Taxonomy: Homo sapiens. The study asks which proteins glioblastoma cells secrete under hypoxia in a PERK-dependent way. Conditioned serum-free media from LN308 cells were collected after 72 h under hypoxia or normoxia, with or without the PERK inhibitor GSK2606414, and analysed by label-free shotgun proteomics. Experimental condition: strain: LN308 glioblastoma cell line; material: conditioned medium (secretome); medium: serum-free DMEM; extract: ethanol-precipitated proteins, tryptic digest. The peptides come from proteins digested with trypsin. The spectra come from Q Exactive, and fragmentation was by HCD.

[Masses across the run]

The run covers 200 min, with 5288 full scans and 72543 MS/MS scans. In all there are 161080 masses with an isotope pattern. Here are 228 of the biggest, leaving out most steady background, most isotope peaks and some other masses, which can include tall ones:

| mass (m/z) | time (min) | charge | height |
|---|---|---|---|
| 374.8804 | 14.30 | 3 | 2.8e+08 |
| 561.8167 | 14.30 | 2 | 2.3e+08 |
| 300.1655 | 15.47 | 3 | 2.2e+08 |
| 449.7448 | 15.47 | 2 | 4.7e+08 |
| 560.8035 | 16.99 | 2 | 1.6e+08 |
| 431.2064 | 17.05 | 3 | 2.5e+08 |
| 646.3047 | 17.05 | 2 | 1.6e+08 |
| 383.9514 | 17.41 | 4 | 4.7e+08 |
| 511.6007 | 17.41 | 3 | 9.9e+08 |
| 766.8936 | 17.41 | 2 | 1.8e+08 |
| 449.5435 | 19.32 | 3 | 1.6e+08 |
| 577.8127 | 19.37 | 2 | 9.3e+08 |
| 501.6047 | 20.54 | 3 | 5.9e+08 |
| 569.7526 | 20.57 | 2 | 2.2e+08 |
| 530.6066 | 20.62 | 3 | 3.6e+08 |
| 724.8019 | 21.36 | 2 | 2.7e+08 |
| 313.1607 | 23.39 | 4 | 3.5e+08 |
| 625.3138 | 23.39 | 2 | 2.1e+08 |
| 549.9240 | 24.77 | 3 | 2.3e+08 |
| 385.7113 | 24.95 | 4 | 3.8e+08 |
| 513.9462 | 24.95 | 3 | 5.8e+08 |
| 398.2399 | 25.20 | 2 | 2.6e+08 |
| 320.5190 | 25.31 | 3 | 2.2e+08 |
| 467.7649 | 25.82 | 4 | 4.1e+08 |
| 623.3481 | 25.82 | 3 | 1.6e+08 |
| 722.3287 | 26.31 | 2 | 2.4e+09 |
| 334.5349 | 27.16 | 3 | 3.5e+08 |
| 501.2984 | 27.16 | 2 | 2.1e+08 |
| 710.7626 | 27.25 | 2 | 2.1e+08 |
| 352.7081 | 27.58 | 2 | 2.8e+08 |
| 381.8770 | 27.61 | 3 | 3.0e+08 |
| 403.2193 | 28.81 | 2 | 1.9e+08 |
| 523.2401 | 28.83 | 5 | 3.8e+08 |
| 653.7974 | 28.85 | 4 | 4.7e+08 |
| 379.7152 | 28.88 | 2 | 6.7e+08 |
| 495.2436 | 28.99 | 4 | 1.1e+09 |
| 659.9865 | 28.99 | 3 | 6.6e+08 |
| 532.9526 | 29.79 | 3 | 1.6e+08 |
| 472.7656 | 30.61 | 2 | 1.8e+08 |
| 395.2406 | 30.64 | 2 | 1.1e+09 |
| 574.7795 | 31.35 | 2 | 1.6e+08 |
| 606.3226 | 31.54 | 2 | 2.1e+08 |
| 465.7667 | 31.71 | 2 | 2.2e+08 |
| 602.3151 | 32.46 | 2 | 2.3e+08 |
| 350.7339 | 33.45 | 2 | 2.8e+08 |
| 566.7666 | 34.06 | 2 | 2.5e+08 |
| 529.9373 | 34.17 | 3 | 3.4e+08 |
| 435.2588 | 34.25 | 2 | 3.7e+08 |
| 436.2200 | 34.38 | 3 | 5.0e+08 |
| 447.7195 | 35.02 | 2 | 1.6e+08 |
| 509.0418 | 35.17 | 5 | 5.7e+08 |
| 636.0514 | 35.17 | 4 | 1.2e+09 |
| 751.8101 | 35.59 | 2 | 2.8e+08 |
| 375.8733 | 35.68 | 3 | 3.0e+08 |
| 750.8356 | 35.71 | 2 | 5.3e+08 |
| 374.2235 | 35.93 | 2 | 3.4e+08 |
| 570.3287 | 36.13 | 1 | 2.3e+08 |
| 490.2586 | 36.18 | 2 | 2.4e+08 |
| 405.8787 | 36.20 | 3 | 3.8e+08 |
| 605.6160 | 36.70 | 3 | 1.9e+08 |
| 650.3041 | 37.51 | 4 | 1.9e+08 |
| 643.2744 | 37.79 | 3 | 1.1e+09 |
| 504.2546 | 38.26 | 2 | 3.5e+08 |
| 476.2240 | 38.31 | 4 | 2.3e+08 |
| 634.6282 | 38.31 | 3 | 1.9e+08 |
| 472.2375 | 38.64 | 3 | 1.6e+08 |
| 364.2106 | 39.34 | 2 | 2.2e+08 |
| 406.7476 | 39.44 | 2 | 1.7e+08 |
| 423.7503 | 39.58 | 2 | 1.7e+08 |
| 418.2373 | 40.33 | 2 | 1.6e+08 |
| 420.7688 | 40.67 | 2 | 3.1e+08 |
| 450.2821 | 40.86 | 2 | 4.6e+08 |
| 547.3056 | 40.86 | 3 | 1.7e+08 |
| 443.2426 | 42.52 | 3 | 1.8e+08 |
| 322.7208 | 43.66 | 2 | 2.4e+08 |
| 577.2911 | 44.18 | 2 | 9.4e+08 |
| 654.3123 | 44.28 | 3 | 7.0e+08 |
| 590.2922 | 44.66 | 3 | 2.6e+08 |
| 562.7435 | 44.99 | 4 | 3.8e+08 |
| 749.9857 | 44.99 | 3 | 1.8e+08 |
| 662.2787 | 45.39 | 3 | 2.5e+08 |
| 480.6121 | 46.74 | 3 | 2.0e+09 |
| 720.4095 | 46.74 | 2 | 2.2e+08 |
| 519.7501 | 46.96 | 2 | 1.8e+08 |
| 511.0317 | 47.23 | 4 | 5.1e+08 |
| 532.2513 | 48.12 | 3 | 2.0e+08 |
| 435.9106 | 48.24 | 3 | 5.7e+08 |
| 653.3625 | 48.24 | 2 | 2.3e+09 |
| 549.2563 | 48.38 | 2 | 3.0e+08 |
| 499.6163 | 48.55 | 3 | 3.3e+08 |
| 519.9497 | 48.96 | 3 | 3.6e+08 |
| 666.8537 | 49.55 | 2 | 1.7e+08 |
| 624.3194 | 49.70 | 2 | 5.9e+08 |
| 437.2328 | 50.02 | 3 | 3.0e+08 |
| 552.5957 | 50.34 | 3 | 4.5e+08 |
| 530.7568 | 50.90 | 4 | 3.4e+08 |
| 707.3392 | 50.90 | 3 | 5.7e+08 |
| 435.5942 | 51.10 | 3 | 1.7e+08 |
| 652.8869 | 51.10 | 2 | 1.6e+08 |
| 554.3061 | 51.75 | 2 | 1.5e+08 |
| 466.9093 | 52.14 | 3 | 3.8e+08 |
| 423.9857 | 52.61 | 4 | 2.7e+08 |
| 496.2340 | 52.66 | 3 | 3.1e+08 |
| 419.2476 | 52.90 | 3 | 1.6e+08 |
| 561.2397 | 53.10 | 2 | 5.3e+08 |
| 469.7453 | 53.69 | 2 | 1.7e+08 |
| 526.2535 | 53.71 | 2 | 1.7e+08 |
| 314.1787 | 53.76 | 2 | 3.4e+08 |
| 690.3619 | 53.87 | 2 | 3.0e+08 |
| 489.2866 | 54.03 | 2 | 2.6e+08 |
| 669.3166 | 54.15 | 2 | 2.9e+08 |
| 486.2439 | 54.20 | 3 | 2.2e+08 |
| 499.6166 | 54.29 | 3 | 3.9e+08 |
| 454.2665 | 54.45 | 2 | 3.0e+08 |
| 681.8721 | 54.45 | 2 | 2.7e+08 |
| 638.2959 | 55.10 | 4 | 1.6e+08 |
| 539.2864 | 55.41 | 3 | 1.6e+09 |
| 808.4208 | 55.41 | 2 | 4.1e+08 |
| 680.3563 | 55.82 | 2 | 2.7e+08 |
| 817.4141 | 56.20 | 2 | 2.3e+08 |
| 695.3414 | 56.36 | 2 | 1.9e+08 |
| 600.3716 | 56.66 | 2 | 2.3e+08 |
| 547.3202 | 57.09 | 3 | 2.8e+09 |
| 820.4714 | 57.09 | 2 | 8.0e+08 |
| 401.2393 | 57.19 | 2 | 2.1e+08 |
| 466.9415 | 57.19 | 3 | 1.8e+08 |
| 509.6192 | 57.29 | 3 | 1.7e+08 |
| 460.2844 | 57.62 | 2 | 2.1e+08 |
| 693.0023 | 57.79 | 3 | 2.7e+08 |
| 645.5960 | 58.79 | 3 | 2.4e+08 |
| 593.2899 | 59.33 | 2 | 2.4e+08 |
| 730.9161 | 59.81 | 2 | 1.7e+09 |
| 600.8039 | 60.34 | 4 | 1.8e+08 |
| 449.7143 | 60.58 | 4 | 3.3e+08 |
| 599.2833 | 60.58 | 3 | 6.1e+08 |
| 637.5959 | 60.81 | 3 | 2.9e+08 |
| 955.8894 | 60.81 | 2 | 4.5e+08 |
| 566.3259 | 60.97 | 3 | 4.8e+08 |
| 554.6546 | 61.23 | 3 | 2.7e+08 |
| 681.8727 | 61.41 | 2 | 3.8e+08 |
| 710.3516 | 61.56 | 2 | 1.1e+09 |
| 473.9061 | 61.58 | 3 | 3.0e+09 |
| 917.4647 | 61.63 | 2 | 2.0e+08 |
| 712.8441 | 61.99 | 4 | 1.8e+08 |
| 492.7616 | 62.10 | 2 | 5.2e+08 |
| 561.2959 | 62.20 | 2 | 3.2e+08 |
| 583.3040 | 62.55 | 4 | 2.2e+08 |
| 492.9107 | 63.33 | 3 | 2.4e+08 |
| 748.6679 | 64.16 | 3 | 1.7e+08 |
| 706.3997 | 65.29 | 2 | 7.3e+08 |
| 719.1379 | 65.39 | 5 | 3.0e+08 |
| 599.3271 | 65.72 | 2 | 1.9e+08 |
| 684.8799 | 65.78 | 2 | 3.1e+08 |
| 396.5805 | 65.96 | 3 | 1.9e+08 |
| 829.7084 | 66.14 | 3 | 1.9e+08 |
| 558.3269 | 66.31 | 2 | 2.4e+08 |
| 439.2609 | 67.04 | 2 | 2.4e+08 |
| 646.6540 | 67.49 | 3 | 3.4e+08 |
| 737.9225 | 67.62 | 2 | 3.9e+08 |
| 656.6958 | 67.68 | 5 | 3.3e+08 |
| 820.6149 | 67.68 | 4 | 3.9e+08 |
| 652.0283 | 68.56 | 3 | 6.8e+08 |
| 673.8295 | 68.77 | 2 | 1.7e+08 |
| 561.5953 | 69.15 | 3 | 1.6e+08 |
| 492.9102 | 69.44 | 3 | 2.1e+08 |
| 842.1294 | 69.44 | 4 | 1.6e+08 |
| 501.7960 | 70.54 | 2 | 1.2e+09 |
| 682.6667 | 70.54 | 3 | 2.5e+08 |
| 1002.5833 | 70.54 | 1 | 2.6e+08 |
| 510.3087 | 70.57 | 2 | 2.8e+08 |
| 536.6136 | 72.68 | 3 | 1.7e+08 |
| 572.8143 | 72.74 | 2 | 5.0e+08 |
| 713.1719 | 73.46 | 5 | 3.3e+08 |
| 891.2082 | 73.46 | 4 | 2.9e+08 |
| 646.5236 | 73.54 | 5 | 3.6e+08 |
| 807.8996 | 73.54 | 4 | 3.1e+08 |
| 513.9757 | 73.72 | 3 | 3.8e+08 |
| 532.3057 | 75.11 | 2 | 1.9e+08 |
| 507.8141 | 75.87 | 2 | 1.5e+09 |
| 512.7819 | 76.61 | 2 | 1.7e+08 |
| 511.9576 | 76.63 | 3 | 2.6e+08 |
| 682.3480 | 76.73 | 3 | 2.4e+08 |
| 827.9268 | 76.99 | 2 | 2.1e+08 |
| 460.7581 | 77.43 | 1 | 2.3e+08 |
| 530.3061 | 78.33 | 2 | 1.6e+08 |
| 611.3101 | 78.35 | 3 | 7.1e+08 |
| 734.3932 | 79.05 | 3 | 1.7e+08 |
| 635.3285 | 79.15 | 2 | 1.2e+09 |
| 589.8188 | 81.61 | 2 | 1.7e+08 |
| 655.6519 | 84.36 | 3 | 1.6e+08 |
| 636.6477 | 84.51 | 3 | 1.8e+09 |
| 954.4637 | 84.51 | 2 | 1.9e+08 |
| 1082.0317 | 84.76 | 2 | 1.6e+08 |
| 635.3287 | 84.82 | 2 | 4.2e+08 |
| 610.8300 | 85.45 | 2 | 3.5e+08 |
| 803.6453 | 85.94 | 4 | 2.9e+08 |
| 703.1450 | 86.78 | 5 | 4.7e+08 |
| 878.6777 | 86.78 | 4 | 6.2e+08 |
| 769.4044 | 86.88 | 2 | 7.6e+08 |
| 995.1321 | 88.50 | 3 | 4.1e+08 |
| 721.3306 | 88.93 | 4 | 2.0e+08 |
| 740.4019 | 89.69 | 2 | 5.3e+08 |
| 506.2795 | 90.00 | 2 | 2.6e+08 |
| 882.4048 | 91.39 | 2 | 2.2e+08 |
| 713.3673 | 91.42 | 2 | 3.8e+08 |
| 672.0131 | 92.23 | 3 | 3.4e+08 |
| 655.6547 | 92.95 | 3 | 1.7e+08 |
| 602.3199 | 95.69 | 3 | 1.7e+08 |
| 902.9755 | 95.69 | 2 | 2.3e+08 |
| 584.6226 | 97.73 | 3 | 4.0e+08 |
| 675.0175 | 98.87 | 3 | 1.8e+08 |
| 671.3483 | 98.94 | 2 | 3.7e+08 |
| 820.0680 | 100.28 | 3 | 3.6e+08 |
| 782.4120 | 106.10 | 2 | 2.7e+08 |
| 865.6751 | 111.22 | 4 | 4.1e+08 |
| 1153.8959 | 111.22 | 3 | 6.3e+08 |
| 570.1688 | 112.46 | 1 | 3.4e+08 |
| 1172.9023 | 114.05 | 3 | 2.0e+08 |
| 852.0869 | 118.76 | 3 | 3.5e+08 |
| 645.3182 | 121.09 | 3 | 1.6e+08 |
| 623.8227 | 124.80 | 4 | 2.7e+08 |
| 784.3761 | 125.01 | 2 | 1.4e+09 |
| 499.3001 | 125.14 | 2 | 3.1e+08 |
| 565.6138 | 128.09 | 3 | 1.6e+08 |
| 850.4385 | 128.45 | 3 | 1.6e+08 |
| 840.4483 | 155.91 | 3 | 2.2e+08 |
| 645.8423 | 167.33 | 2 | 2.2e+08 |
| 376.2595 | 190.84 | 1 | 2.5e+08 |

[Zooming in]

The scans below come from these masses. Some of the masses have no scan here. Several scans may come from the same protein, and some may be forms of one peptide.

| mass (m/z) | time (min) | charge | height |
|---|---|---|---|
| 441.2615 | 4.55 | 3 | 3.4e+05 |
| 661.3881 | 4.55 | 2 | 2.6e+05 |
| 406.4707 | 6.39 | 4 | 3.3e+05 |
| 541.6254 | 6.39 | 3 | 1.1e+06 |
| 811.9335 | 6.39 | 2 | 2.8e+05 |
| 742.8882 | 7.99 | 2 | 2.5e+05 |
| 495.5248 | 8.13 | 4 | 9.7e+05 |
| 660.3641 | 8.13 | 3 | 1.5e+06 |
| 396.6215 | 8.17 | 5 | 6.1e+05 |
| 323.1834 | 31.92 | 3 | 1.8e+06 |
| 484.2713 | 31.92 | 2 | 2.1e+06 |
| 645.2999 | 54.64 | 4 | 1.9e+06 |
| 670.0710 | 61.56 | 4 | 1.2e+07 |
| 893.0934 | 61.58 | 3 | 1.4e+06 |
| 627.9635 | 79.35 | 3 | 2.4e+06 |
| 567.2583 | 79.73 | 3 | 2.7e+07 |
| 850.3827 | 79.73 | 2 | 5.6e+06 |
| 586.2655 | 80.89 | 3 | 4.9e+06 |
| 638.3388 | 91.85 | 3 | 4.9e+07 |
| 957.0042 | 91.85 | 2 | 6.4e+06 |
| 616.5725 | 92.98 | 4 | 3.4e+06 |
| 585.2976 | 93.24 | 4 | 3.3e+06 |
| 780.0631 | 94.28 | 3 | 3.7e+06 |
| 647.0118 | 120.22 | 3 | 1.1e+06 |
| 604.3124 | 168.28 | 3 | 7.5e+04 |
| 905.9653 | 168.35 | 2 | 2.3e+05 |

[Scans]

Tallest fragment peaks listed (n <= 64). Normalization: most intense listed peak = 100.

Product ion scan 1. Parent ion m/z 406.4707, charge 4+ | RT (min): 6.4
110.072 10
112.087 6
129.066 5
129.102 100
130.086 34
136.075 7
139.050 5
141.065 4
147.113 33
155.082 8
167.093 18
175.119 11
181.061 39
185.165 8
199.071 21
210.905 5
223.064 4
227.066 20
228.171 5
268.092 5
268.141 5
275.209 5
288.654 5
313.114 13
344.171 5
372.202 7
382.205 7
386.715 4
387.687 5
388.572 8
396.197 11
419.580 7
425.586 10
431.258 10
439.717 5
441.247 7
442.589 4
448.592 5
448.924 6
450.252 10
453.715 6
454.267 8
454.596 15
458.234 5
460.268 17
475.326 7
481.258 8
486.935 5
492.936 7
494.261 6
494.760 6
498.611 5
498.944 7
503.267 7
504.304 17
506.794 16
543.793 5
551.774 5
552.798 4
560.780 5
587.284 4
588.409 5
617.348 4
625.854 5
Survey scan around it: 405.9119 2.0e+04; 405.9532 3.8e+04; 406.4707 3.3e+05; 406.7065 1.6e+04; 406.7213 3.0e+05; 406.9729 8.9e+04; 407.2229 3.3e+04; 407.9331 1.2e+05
Rank 1: EDSQRPGAH[Carbamidomethyl]LTVKK - medium
Identified fragments:
147.11,y1 +K
275.21,y2 +K
475.33,y4 +TV
588.41,y5 +L
504.30,y9^2
388.57,y10^3 +R
431.26,y11^3 +Q
460.27,y12^3 +S
498.61,y13^3 +D
129.10,y1-H2O
130.09,y1-NH3
227.07,b2-H2O
372.20,int. SQR
110.07,H immonium
112.09,R-NH3 immonium
498.94,y13^3 iso1

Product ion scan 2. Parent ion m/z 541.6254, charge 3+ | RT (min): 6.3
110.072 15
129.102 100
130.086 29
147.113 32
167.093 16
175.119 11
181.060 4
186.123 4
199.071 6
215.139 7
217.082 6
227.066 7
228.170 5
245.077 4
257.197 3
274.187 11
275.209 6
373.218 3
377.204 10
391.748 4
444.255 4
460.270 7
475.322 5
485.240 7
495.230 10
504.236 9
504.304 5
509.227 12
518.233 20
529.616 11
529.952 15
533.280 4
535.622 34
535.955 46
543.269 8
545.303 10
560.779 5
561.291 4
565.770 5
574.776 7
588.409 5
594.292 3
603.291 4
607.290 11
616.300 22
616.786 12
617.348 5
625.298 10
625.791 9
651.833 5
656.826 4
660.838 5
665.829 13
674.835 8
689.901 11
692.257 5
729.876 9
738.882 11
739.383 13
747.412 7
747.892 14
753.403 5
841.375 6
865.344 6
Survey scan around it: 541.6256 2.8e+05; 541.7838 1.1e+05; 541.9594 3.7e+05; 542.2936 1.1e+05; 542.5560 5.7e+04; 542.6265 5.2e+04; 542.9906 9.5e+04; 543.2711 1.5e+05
Rank 1: EDSQRPGAH[Carbamidomethyl]LTVKK - fairly high
Identified fragments:
147.11,y1 +K
275.21,y2 +K
475.32,y4 +TV
588.41,y5 +L
391.75,y6^2 +H[Carbamidomethyl]
504.30,y9^2 +PGA
689.90,y12^2 +SQR
460.27,y12^3
747.41,y13^2 +D
245.08,b2 +ED
841.38,b8
518.23,b9^2 +H[Carbamidomethyl]
574.78,b10^2 +L
625.30,b11^2 +T
674.84,b12^2 +V
738.88,b13^2 +K
129.10,y1-H2O
130.09,y1-NH3
257.20,y2-H2O
227.07,b2-H2O
509.23,b9-H2O^2
565.77,b10-H2O^2
616.30,b11-H2O^2
616.79,b11-NH3^2
665.83,b12-H2O^2
729.88,b13-H2O^2
217.08,a2
535.62,parent-H2O^3
535.96,parent-NH3^3
215.14,int. LT
228.17,int. VK
533.28,int. PGAH[Carbamidomethyl]L
110.07,H immonium
739.38,b13^2 iso1

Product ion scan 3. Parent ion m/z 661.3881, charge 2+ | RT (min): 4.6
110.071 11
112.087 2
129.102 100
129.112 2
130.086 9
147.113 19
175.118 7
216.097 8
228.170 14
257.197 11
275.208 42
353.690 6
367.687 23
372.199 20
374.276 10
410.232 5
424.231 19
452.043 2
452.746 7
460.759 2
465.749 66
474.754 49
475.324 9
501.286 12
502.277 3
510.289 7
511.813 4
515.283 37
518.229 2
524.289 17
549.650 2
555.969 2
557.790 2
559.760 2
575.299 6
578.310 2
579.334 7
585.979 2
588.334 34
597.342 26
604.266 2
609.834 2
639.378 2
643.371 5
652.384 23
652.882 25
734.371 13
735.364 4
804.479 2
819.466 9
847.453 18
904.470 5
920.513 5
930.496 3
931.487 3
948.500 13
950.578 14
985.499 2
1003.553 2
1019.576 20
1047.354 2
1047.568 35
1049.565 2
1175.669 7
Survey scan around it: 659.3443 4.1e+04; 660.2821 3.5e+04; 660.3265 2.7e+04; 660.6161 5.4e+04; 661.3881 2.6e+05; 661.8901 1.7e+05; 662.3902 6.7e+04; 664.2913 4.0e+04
Relative to scan 2, the neutral mass is about 301.09 Da lighter. The peaks in common include scan 2's y1, y2 and y4. Moved by the same mass, divided by the ion's charge: that scan's b9^2 to 367.69 (b7^2 here), b10^2 to 424.23 (b8^2 here), b11^2 to 474.75 (b9^2 here), b12^2 to 524.29 (b10^2 here), b13^2 to 588.33 (b11^2 here).
Rank 1: SQRPGAHLTVKK - high
Identified fragments:
147.11,y1 +K
275.21,y2 +K
374.28,y3 +V
475.32,y4 +T
950.58,y9
216.10,b2 +SQ
372.20,b3 +R
734.37,b7
367.69,b7^2
847.45,b8 +L
424.23,b8^2
948.50,b9 +T
474.75,b9^2
1047.57,b10 +V
524.29,b10^2
1175.67,b11 +K
588.33,b11^2
129.10,y1-H2O
130.09,y1-NH3
257.20,y2-H2O
930.50,b9-H2O
465.75,b9-H2O^2
515.28,b10-H2O^2
579.33,b11-H2O^2
1019.58,a10
652.38,parent-H2O^2
652.88,parent-NH3^2
228.17,int. VK
110.07,H immonium
112.09,R-NH3 immonium

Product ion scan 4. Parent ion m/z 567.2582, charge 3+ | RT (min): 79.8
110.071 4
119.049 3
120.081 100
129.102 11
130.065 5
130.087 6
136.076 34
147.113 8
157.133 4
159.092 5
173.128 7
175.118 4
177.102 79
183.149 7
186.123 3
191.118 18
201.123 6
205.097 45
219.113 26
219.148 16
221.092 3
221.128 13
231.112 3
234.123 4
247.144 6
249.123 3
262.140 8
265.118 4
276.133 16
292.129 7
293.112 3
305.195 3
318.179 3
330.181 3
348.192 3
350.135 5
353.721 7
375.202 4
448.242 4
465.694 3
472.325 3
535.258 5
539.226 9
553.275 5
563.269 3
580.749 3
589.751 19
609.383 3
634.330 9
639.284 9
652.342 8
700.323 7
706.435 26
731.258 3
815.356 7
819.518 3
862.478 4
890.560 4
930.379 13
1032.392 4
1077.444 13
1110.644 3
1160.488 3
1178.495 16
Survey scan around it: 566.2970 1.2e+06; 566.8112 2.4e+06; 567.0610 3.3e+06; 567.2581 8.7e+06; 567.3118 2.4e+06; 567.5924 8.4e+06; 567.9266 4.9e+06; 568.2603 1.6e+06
Rank 1: GFAFVTFDDHDSVDK - high
Identified fragments:
147.11,y1 +K
262.14,y2 +D
448.24,y4 +SV
563.27,y5 +D
700.32,y6 +H
815.36,y7 +D
930.38,y8 +D
465.69,y8^2
1077.44,y9 +F
539.23,y9^2
1178.50,y10 +T
589.75,y10^2
639.28,y11^2 +V
205.10,b2 +GF
276.13,b3 +A
129.10,y1-H2O
130.09,y1-NH3
1160.49,y10-H2O
580.75,y10-H2O^2
177.10,a2
173.13,int. VT-CO
191.12,int. FA-CO
201.12,int. VT
219.11,int. FA
219.15,int. FV-CO
221.13,int. TF-CO
231.11,int. TF-H2O
247.14,int. FV
249.12,int. TF
318.18,int. AFV
330.18,int. FVT-H2O
348.19,int. FVT
110.07,H immonium
120.08,F immonium

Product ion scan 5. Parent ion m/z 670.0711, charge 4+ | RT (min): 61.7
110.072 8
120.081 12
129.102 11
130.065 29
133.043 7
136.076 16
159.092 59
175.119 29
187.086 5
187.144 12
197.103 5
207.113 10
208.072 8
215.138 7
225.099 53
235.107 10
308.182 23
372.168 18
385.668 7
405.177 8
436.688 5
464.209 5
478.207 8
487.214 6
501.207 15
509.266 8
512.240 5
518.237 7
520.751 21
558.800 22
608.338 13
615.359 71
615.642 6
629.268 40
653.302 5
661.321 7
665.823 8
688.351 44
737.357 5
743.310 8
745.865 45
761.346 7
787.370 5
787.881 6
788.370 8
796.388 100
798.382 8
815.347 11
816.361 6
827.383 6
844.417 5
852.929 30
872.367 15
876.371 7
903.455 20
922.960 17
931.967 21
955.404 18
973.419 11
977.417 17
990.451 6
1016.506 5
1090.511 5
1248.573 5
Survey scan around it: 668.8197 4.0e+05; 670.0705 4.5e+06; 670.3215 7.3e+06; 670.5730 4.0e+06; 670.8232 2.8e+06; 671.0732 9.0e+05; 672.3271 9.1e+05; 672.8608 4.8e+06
Rank 1: SHFEQWGTLTDC[Carbamidomethyl]VVMRDPNTKR - high
Identified fragments:
175.12,y1 +R
615.36,y5
308.18,y5^2
509.27,y8^2 +MRD
558.80,y9^2 +V
608.34,y10^2 +V
688.35,y11^2 +C[Carbamidomethyl]
745.87,y12^2 +D
796.39,y13^2 +T
852.93,y14^2 +L
903.46,y15^2 +T
931.97,y16^2 +G
225.10,b2 +SH
372.17,b3 +F
501.21,b4 +E
629.27,b5 +Q
815.35,b6 +W
872.37,b7 +G
436.69,b7^2
973.42,b8 +T
487.21,b8^2
737.36,y12-NH3^2
787.88,y13-NH3^2
844.42,y14-NH3^2
922.96,y16-H2O^2
955.40,b8-H2O
478.21,b8-H2O^2
197.10,a2
187.14,int. TL-CO
215.14,int. TL
405.18,int. FEQ
110.07,H immonium
120.08,F immonium
133.04,C(cam) immonium
159.09,W immonium

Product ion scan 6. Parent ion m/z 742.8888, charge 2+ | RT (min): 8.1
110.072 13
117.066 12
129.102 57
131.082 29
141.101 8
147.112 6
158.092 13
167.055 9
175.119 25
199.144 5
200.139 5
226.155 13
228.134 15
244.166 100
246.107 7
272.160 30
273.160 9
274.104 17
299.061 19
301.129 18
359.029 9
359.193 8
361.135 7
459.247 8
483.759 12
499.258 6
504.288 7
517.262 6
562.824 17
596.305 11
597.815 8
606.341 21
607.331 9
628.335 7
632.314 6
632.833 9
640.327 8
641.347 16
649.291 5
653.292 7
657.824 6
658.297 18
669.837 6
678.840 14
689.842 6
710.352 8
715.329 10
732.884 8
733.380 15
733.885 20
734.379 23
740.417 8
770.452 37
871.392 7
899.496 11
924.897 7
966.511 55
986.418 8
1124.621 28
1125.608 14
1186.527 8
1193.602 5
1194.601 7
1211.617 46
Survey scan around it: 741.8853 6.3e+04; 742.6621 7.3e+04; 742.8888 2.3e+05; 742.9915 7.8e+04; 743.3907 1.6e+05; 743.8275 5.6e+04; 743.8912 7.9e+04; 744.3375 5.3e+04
Rank 1: [Carbamidomethyl]-SESPKEPEQLRK - very low; or SE[Carbamidomethyl]SPKEPEQLRK - very low
Identified fragments (top candidate):
147.11,y1 +K
770.45,y6
899.50,y7 +E
562.82,y9^2 +PK
606.34,y10^2 +S
274.10,b2 +[Carbamidomethyl]-SE
361.14,b3 +S
715.33,b6 +PKE
669.84,b11^2
129.10,y1-H2O
117.07,a1
246.11,a2
733.89,parent-H2O^2
734.38,parent-NH3^2

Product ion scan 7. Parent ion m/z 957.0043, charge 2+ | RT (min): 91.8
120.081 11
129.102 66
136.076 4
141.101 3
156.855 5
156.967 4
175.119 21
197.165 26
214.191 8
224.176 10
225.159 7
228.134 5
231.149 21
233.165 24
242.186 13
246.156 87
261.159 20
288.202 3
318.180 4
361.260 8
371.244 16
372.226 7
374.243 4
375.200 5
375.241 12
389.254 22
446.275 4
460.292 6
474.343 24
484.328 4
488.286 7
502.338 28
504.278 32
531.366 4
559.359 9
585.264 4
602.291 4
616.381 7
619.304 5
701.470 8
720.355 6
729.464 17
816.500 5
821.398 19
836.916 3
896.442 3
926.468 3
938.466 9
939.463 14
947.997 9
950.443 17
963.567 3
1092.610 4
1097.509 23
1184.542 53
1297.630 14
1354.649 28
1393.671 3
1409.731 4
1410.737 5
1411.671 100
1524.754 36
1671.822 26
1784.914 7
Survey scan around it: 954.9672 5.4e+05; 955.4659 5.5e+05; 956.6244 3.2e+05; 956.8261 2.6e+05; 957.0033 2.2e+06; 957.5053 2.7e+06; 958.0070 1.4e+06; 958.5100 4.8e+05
Rank 1: KLFIGGLSFETTDESLR - high
Identified fragments:
175.12,y1 +R
288.20,y2 +L
504.28,y4 +ES
619.30,y5 +D
720.36,y6 +T
821.40,y7 +T
950.44,y8 +E
1097.51,y9 +F
1184.54,y10 +S
1297.63,y11 +L
1354.65,y12 +G
1411.67,y13 +G
1524.75,y14 +I
1671.82,y15 +F
1784.91,y16 +L
242.19,b2 +KL
389.25,b3 +F
502.34,b4 +I
559.36,b5 +G
616.38,b6 +G
729.46,b7 +L
816.50,b8 +S
963.57,b9 +F
1092.61,b10 +E
1409.73,b13 +TTD
1393.67,y13-H2O
224.18,b2-H2O
225.16,b2-NH3
371.24,b3-H2O
372.23,b3-NH3
484.33,b4-H2O
214.19,a2
361.26,a3
474.34,a4
531.37,a5
701.47,a7
948.00,parent-H2O^2
228.13,int. IGG
233.17,int. LF-CO
261.16,int. LF
318.18,int. FIG
374.24,int. LFI
375.20,int. FIGG
120.08,F immonium
1410.74,b13 iso1

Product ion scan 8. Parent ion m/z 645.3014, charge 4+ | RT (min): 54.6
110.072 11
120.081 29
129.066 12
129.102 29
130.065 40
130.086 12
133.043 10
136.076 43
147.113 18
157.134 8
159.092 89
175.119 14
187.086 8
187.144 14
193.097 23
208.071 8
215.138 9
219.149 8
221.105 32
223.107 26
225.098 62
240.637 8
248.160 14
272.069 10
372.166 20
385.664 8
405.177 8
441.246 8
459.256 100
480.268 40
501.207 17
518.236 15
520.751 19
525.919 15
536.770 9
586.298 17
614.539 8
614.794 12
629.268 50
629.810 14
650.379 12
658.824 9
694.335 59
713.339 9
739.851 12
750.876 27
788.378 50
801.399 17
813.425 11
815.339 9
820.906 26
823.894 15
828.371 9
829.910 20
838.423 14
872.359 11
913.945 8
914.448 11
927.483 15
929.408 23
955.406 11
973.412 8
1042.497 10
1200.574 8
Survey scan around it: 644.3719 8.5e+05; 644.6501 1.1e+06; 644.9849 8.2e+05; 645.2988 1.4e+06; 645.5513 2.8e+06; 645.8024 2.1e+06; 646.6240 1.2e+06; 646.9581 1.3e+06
Rank 1: none found

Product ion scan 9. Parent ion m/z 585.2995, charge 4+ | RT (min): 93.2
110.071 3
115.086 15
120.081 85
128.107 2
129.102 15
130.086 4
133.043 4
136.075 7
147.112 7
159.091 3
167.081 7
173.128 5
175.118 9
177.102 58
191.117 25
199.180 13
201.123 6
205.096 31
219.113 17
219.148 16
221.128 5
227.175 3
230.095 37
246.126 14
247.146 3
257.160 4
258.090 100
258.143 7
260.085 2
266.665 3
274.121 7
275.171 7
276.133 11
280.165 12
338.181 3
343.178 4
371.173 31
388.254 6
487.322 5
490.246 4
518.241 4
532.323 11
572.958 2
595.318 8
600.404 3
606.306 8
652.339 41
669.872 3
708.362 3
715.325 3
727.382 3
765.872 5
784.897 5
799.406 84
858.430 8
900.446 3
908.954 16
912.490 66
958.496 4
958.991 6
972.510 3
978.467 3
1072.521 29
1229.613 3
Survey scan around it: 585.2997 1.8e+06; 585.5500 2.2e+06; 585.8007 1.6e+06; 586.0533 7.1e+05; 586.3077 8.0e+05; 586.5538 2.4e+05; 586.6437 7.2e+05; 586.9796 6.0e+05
Rank 1: GFAFVTFDDH[Carbamidomethyl]DSVDKIVIQK - low; or GFAFVTFDDHDSVDK[Carbamidomethyl]IVIQK - very low
Identified fragments (top candidate):
147.11,y1 +K
275.17,y2 +Q
388.25,y3 +I
487.32,y4 +V
600.40,y5 +I
669.87,y11^2
727.38,y12^2 +D
784.90,y13^2 +D
858.43,y14^2 +F
908.95,y15^2 +T
606.31,y15^3
958.50,y16^2 +V
205.10,b2 +GF
276.13,b3 +A
129.10,y1-H2O
130.09,y1-NH3
257.16,y2-H2O
258.14,y2-NH3
900.45,y15-NH3^2
177.10,a2
110.07,H immonium
120.08,F immonium
958.99,y16^2 iso1

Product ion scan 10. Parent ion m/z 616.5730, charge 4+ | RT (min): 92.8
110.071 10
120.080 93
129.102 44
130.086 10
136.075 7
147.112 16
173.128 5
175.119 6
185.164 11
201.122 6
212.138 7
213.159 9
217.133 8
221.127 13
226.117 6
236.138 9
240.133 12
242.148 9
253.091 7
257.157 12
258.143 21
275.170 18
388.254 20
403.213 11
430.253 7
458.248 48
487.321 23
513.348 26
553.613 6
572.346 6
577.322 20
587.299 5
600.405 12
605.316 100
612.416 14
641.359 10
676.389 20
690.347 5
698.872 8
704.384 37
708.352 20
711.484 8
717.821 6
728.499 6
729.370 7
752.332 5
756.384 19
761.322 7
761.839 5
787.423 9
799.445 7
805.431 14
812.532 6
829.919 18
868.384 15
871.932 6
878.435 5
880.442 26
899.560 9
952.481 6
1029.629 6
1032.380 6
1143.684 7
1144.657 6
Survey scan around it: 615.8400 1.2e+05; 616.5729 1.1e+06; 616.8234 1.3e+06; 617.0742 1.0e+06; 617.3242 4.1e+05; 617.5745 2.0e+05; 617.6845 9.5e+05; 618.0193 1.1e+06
Rank 1: [Delta:H(2)C(2)]-RGFAFVTFDDHDSVDKIVIQK - medium
Identified fragments:
147.11,y1 +K
275.17,y2 +Q
388.25,y3 +I
487.32,y4 +V
600.41,y5 +I
728.50,y6 +K
1029.63,y9 +SVD
1144.66,y10 +D
641.36,y11^2 +H
698.87,y12^2 +D
756.38,y13^2 +D
829.92,y14^2 +F
553.61,y14^3
880.44,y15^2 +T
587.30,y15^3
458.25,b4
605.32,b5 +F
704.38,b6 +V
805.43,b7 +T
717.82,b12^2
868.38,b15^2 +SVD
129.10,y1-H2O
130.09,y1-NH3
257.16,y2-H2O
258.14,y2-NH3
871.93,y15-NH3^2
787.42,b7-H2O
752.33,b13-H2O^2
430.25,a4
577.32,a5
676.39,a6
173.13,int. VT-CO
185.16,int. IV-CO
201.12,int. VT
213.16,int. IV
242.15,int. IQ
253.09,int. DH
110.07,H immonium
120.08,F immonium

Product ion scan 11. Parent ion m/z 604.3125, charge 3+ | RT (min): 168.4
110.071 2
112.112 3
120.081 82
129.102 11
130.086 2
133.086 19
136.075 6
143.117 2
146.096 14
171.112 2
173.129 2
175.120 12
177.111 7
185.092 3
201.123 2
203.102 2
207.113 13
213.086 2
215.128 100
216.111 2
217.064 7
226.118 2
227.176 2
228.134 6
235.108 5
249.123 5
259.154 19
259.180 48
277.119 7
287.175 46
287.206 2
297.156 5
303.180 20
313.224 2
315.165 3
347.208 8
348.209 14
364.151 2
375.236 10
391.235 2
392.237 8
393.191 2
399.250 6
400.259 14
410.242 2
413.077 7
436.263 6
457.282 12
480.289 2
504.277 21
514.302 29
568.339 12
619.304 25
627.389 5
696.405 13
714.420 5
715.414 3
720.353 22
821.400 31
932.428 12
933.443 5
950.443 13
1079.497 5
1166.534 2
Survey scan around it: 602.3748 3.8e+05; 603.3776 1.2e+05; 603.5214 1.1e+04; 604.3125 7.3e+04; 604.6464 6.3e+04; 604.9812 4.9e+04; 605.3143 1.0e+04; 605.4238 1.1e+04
Against scan 7, the neutral mass is about 102.08 Da lighter. The peaks in common include scan 7's y1, y4, y5, y6, y7 and y8. Shifted by that mass: scan 7's b3 to 287.18 (b2 here), b4 to 400.26 (b3 here), b5 to 457.28 (b4 here), b6 to 514.30 (b5 here), b7 to 627.39 (b6 here).
Rank 1: [Delta:H(2)C(2)]-LFIGGLSFETTDESLR - fairly high
Identified fragments:
175.12,y1 +R
375.24,y3 +SL
504.28,y4 +E
619.30,y5 +D
720.35,y6 +T
821.40,y7 +T
950.44,y8 +E
287.18,b2 +[Delta:H(2)C(2)]-LF
400.26,b3 +I
457.28,b4 +G
514.30,b5 +G
627.39,b6 +L
714.42,b7 +S
932.43,y8-H2O
1079.50,y9-H2O
1166.53,y10-H2O
696.41,b7-H2O
112.11,a1
259.18,a2
143.12,int. IG-CO
171.11,int. IG
173.13,int. LS-CO
185.09,int. TT-H2O
201.12,int. LS
203.10,int. TT
207.11,int. SF-CO
228.13,int. IGG
235.11,int. SF
249.12,int. FE-CO
277.12,int. FE
315.17,int. GGLS
364.15,int. SFE
120.08,F immonium

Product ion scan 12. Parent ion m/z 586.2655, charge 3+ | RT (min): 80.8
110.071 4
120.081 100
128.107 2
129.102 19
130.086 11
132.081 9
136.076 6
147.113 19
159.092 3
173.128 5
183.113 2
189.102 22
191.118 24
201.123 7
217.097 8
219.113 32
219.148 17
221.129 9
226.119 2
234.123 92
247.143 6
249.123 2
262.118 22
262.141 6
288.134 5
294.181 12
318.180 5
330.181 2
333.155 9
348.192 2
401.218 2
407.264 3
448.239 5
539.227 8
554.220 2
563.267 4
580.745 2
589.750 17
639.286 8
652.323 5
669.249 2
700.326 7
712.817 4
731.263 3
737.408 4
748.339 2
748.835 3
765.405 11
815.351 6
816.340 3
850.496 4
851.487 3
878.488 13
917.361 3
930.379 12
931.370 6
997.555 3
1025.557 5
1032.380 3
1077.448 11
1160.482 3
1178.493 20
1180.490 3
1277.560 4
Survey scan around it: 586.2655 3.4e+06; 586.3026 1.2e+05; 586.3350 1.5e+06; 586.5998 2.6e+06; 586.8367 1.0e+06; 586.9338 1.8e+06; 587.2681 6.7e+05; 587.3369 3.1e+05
Compared with scan 4, this peptide measures about 57.02 Da heavier. The peaks in common include scan 4's y6, y7, y8, y9, y9^2, y10, y10^2 and y11^2. Moved by the same mass: scan 4's b2 to 262.12, b3 to 333.16.
Rank 1: [Carbamidomethyl]-GFAFVTFDDHDSVDK - medium
Identified fragments:
147.11,y1 +K
262.14,y2 +D
448.24,y4 +SV
563.27,y5 +D
700.33,y6 +H
815.35,y7 +D
930.38,y8 +D
1077.45,y9 +F
539.23,y9^2
1178.49,y10 +T
589.75,y10^2
1277.56,y11 +V
639.29,y11^2
712.82,y12^2 +F
262.12,b2 +[Carbamidomethyl]-GF
333.16,b3 +A
129.10,y1-H2O
130.09,y1-NH3
1160.48,y10-H2O
580.75,y10-H2O^2
234.12,a2
173.13,int. VT-CO
183.11,int. VT-H2O
191.12,int. FA-CO
201.12,int. VT
219.11,int. FA
219.15,int. FV-CO
221.13,int. TF-CO
247.14,int. FV
249.12,int. TF
318.18,int. AFV
330.18,int. FVT-H2O
348.19,int. FVT
110.07,H immonium
120.08,F immonium

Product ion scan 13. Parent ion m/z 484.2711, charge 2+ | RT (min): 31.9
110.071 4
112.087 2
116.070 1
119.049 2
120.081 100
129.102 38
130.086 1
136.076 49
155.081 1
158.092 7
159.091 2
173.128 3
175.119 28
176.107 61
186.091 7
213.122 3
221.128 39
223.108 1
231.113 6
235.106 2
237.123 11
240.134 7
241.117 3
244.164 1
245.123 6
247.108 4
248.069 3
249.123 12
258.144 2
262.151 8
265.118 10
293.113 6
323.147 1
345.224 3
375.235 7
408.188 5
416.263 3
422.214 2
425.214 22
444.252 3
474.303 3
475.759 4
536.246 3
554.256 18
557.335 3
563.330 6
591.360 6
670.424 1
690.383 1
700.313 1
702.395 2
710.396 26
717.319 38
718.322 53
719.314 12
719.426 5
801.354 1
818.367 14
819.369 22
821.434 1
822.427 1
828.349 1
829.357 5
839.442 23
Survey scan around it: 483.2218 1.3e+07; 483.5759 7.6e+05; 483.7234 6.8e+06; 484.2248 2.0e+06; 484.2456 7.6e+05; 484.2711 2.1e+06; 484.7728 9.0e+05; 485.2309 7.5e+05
Rank 1: KEFFLQR - high
Identified fragments:
175.12,y1 +R
416.26,y3 +LQ
563.33,y4 +F
710.40,y5 +F
839.44,y6 +E
258.14,b2 +KE
158.09,y1-NH3
821.43,y6-H2O
240.13,b2-H2O
241.12,b2-NH3
475.76,parent-NH3^2
112.09,R-NH3 immonium
120.08,F immonium

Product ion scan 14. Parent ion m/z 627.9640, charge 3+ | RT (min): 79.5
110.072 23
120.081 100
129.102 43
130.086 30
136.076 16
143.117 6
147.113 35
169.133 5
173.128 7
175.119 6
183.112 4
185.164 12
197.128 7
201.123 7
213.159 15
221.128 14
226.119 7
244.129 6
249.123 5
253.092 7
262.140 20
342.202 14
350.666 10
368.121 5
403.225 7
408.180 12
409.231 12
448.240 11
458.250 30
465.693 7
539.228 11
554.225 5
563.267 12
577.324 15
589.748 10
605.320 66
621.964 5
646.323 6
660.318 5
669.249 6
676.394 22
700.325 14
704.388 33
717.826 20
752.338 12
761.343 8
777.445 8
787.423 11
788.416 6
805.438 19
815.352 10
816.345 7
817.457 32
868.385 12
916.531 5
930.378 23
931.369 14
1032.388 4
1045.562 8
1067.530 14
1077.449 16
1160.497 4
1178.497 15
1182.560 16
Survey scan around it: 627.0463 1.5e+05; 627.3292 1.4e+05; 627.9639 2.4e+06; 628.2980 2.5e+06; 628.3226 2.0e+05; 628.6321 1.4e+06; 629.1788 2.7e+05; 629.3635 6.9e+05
Compared with scan 4, the neutral mass is about 182.12 Da heavier. Recurring here: scan 4's y6, y7, y8, y8^2, y9, y9^2, y10 and y10^2. Moved by the same mass: that scan's b3 to 458.25 (b4 here).
Rank 1: [Delta:H(2)C(2)]-RGFAFVTFDDHDSVDK - medium
Identified fragments:
147.11,y1 +K
262.14,y2 +D
448.24,y4 +SV
563.27,y5 +D
700.33,y6 +H
350.67,y6^2
815.35,y7 +D
408.18,y7^2
930.38,y8 +D
465.69,y8^2
1077.45,y9 +F
539.23,y9^2
1178.50,y10 +T
589.75,y10^2
458.25,b4
605.32,b5 +F
704.39,b6 +V
805.44,b7 +T
403.23,b7^2
1067.53,b9 +FD
1182.56,b10 +D
660.32,b11^2 +H
717.83,b12^2 +D
761.34,b13^2 +S
868.39,b15^2 +VD
129.10,y1-H2O
130.09,y1-NH3
244.13,y2-H2O
787.42,b7-H2O
788.42,b7-NH3
752.34,b13-H2O^2
577.32,a5
676.39,a6
777.45,a7
621.96,parent-H2O^3
173.13,int. VT-CO
183.11,int. VT-H2O
201.12,int. VT
221.13,int. TF-CO
249.12,int. TF
253.09,int. DH
368.12,int. DDH
110.07,H immonium
120.08,F immonium

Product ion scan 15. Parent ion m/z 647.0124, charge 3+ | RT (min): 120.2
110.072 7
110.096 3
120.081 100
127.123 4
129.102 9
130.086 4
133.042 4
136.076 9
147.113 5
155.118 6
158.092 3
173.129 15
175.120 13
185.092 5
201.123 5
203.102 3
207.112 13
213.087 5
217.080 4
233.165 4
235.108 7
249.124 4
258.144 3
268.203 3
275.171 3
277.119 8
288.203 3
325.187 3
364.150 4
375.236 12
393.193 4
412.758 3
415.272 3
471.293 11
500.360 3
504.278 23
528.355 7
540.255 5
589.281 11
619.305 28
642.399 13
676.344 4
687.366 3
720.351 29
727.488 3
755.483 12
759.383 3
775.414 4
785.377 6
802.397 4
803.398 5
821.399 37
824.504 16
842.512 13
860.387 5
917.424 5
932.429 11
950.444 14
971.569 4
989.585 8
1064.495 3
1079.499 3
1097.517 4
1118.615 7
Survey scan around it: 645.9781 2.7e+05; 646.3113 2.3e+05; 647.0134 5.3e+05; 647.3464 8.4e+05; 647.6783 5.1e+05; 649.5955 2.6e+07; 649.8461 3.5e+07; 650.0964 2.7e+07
Compared with scan 7, this peptide measures about 26.02 Da heavier. Shared peaks include that scan's y1, y2, y4, y5, y6, y7, y8 and y9. Shifted by that mass: scan 7's b2 to 268.20, b3 to 415.27, b4 to 528.36, b6 to 642.40, b7 to 755.48.
Rank 1: [Delta:H(2)C(2)]-KLFIGGLSFETTDESLR - fairly high
Identified fragments:
175.12,y1 +R
288.20,y2 +L
375.24,y3 +S
504.28,y4 +E
619.31,y5 +D
720.35,y6 +T
821.40,y7 +T
950.44,y8 +E
1097.52,y9 +F
155.12,b1 +[Delta:H(2)C(2)]-K
268.20,b2 +L
415.27,b3 +F
528.36,b4 +I
642.40,b6 +GG
755.48,b7 +L
842.51,b8 +S
989.59,b9 +F
1118.62,b10 +E
158.09,y1-NH3
803.40,y7-H2O
932.43,y8-H2O
1079.50,y9-H2O
540.26,y9-H2O^2
824.50,b8-H2O
412.76,b8-H2O^2
971.57,b9-H2O
127.12,a1
500.36,a4
727.49,a7
173.13,int. LS-CO
185.09,int. TT-H2O
201.12,int. LS
203.10,int. TT
207.11,int. SF-CO
217.08,int. TD
235.11,int. SF
249.12,int. FE-CO
258.14,int. GLS
277.12,int. FE
364.15,int. SFE
120.08,F immonium

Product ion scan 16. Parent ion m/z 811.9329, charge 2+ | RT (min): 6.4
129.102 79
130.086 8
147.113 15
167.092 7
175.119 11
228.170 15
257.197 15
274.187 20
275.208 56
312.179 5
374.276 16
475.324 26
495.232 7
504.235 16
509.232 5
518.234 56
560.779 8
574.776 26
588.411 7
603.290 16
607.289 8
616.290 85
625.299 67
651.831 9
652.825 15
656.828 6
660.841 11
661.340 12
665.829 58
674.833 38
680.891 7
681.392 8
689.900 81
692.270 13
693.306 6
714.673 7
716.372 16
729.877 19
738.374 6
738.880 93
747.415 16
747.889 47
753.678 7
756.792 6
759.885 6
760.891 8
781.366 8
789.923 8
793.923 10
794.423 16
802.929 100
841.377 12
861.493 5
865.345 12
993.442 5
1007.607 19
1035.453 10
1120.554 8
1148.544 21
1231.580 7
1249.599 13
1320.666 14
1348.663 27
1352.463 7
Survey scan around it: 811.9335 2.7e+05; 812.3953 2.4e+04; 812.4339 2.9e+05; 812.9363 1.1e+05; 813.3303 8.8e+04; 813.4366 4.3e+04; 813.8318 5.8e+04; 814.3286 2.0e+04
The same neutral mass as scan 2, at another charge and at about the same time. Shared peaks include that scan's b12^2, b13^2, y1, y2, y4, y5, y12^2 and y13^2.
Rank 1: EDSQRPGAH[Carbamidomethyl]LTVKK - fairly high
Identified fragments:
147.11,y1 +K
275.21,y2 +K
374.28,y3 +V
475.32,y4 +T
588.41,y5 +L
1007.61,y9
689.90,y12^2 +SQR
747.42,y13^2 +D
841.38,b8
1035.45,b9 +H[Carbamidomethyl]
518.23,b9^2
1148.54,b10 +L
574.78,b10^2
1249.60,b11 +T
625.30,b11^2
1348.66,b12 +V
674.83,b12^2
738.88,b13^2 +K
129.10,y1-H2O
130.09,y1-NH3
257.20,y2-H2O
680.89,y12-H2O^2
681.39,y12-NH3^2
509.23,b9-H2O^2
1231.58,b11-H2O
616.29,b11-H2O^2
665.83,b12-H2O^2
729.88,b13-H2O^2
1120.55,a10
1320.67,a12
802.93,parent-H2O^2
228.17,int. VK

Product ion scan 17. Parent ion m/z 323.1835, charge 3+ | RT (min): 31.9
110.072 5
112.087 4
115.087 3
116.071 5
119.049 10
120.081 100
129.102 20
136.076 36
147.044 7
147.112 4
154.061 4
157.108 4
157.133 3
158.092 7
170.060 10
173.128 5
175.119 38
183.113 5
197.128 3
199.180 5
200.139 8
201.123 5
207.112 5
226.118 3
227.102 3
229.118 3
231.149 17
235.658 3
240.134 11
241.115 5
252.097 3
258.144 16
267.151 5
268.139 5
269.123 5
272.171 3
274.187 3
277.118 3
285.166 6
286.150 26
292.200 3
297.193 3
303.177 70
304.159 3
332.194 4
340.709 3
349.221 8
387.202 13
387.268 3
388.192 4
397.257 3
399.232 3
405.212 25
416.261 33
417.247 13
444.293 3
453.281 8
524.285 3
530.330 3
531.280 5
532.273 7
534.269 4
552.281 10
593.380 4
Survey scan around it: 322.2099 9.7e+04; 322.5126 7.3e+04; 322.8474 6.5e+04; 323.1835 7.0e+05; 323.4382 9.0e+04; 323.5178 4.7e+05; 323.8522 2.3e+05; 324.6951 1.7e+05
Same neutral mass as scan 13, at another charge and at about the same time. Recurring here: scan 13's b2, y1 and y3.
Rank 1: KEFFLQR - high
Identified fragments:
175.12,y1 +R
303.18,y2 +Q
416.26,y3 +L
258.14,b2 +KE
405.21,b3 +F
552.28,b4 +F
157.11,y1-H2O
158.09,y1-NH3
285.17,y2-H2O
286.15,y2-NH3
399.23,y3-NH3
240.13,b2-H2O
241.12,b2-NH3
387.20,b3-H2O
534.27,b4-H2O
524.29,a4
277.12,int. EF
112.09,R-NH3 immonium
120.08,F immonium

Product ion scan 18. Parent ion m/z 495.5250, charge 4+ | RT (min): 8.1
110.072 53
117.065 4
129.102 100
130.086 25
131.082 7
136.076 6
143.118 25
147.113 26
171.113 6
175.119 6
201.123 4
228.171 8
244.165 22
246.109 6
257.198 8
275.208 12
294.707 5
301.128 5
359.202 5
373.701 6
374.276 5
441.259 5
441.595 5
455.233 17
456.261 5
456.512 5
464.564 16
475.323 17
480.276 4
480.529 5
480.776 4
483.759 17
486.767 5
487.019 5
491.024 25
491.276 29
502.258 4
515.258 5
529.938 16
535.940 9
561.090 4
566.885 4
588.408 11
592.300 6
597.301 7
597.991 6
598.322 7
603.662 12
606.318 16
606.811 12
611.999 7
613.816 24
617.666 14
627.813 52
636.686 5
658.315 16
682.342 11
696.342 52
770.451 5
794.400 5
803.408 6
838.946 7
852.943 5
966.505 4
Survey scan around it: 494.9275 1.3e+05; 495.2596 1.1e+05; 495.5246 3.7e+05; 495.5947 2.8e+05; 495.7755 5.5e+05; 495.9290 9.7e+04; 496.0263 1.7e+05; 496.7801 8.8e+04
Compared with scan 2, this peptide measures about 356.22 Da heavier. Recurring here: scan 2's y1, y2, y4 and y5. Shifted by that mass, divided by the ion's charge: scan 2's b9^2 to 696.34 (b13^2 here), b11^2 to 803.41 (b15^2 here), b12^2 to 852.94 (b16^2 here).
Rank 1: AVSREDSQRPGAHLTVKK - high
Identified fragments:
147.11,y1 +K
275.21,y2 +K
374.28,y3 +V
475.32,y4 +T
588.41,y5 +L
294.71,y5^2
441.26,y12^3
603.66,y16^3
636.69,y17^3 +V
171.11,b2 +AV
658.32,b6
515.26,b9^2 +SQR
592.30,b11^2 +PG
627.81,b12^2 +A
696.34,b13^2 +H
464.56,b13^3
502.26,b14^3 +L
803.41,b15^2 +T
535.94,b15^3
852.94,b16^2 +V
129.10,y1-H2O
130.09,y1-NH3
257.20,y2-H2O
794.40,b15-H2O^2
143.12,a2
491.02,parent-H2O^4
201.12,int. TV
228.17,int. VK
110.07,H immonium
441.60,y12^3 iso1
491.28,parent-H2O^4 iso1

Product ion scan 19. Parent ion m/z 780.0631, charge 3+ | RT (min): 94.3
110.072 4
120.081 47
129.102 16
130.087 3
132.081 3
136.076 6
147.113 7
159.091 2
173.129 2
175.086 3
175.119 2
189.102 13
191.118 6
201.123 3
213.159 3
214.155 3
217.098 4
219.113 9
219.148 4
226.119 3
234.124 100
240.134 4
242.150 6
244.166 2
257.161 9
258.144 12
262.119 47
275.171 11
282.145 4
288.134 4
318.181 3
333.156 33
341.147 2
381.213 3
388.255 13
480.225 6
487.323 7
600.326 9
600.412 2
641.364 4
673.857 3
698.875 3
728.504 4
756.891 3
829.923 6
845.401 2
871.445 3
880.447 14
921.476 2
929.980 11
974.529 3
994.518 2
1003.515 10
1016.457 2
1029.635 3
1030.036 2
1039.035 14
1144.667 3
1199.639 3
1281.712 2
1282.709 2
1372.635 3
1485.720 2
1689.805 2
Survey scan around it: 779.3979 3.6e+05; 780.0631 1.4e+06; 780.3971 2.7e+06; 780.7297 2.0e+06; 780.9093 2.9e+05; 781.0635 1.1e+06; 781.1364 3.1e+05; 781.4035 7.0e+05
Rank 1: [Carbamidomethyl]-GFAFVTFDDHDSVDKIVIQK - medium
Identified fragments:
147.11,y1 +K
275.17,y2 +Q
388.26,y3 +I
487.32,y4 +V
244.17,y4^2
600.41,y5 +I
728.50,y6 +K
1029.64,y9 +SVD
1144.67,y10 +D
1281.71,y11 +H
641.36,y11^2
698.88,y12^2 +D
829.92,y14^2 +FD
880.45,y15^2 +T
929.98,y16^2 +V
1003.52,y17^2 +F
1039.04,y18^2 +A
262.12,b2 +[Carbamidomethyl]-GF
333.16,b3 +A
480.23,b4 +F
129.10,y1-H2O
130.09,y1-NH3
257.16,y2-H2O
258.14,y2-NH3
871.45,y15-H2O^2
921.48,y16-NH3^2
994.52,y17-H2O^2
1030.04,y18-H2O^2
234.12,a2
173.13,int. VT-CO
191.12,int. FA-CO
201.12,int. VT
213.16,int. IV
214.16,int. IQ-CO
219.11,int. FA
242.15,int. IQ
318.18,int. AFV
110.07,H immonium
120.08,F immonium
1282.71,y11 iso1

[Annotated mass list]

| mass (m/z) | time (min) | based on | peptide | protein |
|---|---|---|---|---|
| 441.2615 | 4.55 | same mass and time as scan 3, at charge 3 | SQRPGAHLTVKK | HNRNPA1 (or a close relative) |
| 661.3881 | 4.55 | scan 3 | SQRPGAHLTVKK | HNRNPA1 (or a close relative) |
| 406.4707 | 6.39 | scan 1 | EDSQRPGAH[Carbamidomethyl]LTVKK (uncertain) | HNRNPA1 (or a close relative), if the peptide is right |
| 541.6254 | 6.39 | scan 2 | EDSQRPGAH[Carbamidomethyl]LTVKK | HNRNPA1 (or a close relative) |
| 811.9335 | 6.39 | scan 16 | EDSQRPGAH[Carbamidomethyl]LTVKK | HNRNPA1 (or a close relative) |
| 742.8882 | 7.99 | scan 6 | [Carbamidomethyl]-SESPKEPEQLRK (only a guess) | HNRNPA1 (or a close relative), if the peptide is right |
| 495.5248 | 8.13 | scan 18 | AVSREDSQRPGAHLTVKK | HNRNPA1 (or a close relative) |
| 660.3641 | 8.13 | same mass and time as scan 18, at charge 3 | AVSREDSQRPGAHLTVKK | HNRNPA1 (or a close relative) |
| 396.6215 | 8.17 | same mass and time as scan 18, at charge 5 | AVSREDSQRPGAHLTVKK | HNRNPA1 (or a close relative) |
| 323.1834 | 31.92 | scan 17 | KEFFLQR | PFAS |
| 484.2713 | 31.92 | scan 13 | KEFFLQR | PFAS |
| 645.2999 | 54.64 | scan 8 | not assigned | - |
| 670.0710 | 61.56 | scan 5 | SHFEQWGTLTDC[Carbamidomethyl]VVMRDPNTKR | HNRNPA1 (or a close relative) |
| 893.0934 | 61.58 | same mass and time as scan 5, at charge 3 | SHFEQWGTLTDC[Carbamidomethyl]VVMRDPNTKR | HNRNPA1 (or a close relative) |
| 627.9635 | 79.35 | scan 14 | [Delta:H(2)C(2)]-RGFAFVTFDDHDSVDK (uncertain) | HNRNPA1 (or a close relative), if the peptide is right |
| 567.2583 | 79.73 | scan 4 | GFAFVTFDDHDSVDK | HNRNPA1 (or a close relative) |
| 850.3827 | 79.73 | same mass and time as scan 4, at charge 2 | GFAFVTFDDHDSVDK | HNRNPA1 (or a close relative) |
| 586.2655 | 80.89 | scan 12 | [Carbamidomethyl]-GFAFVTFDDHDSVDK (uncertain) | HNRNPA1 (or a close relative), if the peptide is right |
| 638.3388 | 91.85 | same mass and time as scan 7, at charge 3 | KLFIGGLSFETTDESLR | HNRNPA1 (or a close relative) |
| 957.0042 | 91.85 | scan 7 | KLFIGGLSFETTDESLR | HNRNPA1 (or a close relative) |
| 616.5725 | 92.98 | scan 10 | [Delta:H(2)C(2)]-RGFAFVTFDDHDSVDKIVIQK (uncertain) | HNRNPA1 (or a close relative), if the peptide is right |
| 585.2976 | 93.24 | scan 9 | GFAFVTFDDH[Carbamidomethyl]DSVDKIVIQK (only a guess) | HNRNPA1 (or a close relative), if the peptide is right |
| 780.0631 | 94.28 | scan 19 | [Carbamidomethyl]-GFAFVTFDDHDSVDKIVIQK (uncertain) | HNRNPA1 (or a close relative), if the peptide is right |
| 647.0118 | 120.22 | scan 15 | [Delta:H(2)C(2)]-KLFIGGLSFETTDESLR | HNRNPA1 (or a close relative) |
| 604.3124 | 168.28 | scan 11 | [Delta:H(2)C(2)]-LFIGGLSFETTDESLR | HNRNPA1 (or a close relative) |
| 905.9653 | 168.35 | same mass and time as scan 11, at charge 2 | [Delta:H(2)C(2)]-LFIGGLSFETTDESLR | HNRNPA1 (or a close relative) |

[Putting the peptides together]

- Scans 2, 3, 4, 5, 7, 11, 15, 16 and 18: 7 peptides of Heterogeneous nuclear ribonucleoprotein A1 (HNRNPA1, P09651). These scans cover residues 15-53, 89-106 and 147-161 of its 372 residues. Each could also come from a close relative. Scans 1, 6, 9, 10, 12, 14 and 19 may belong here too.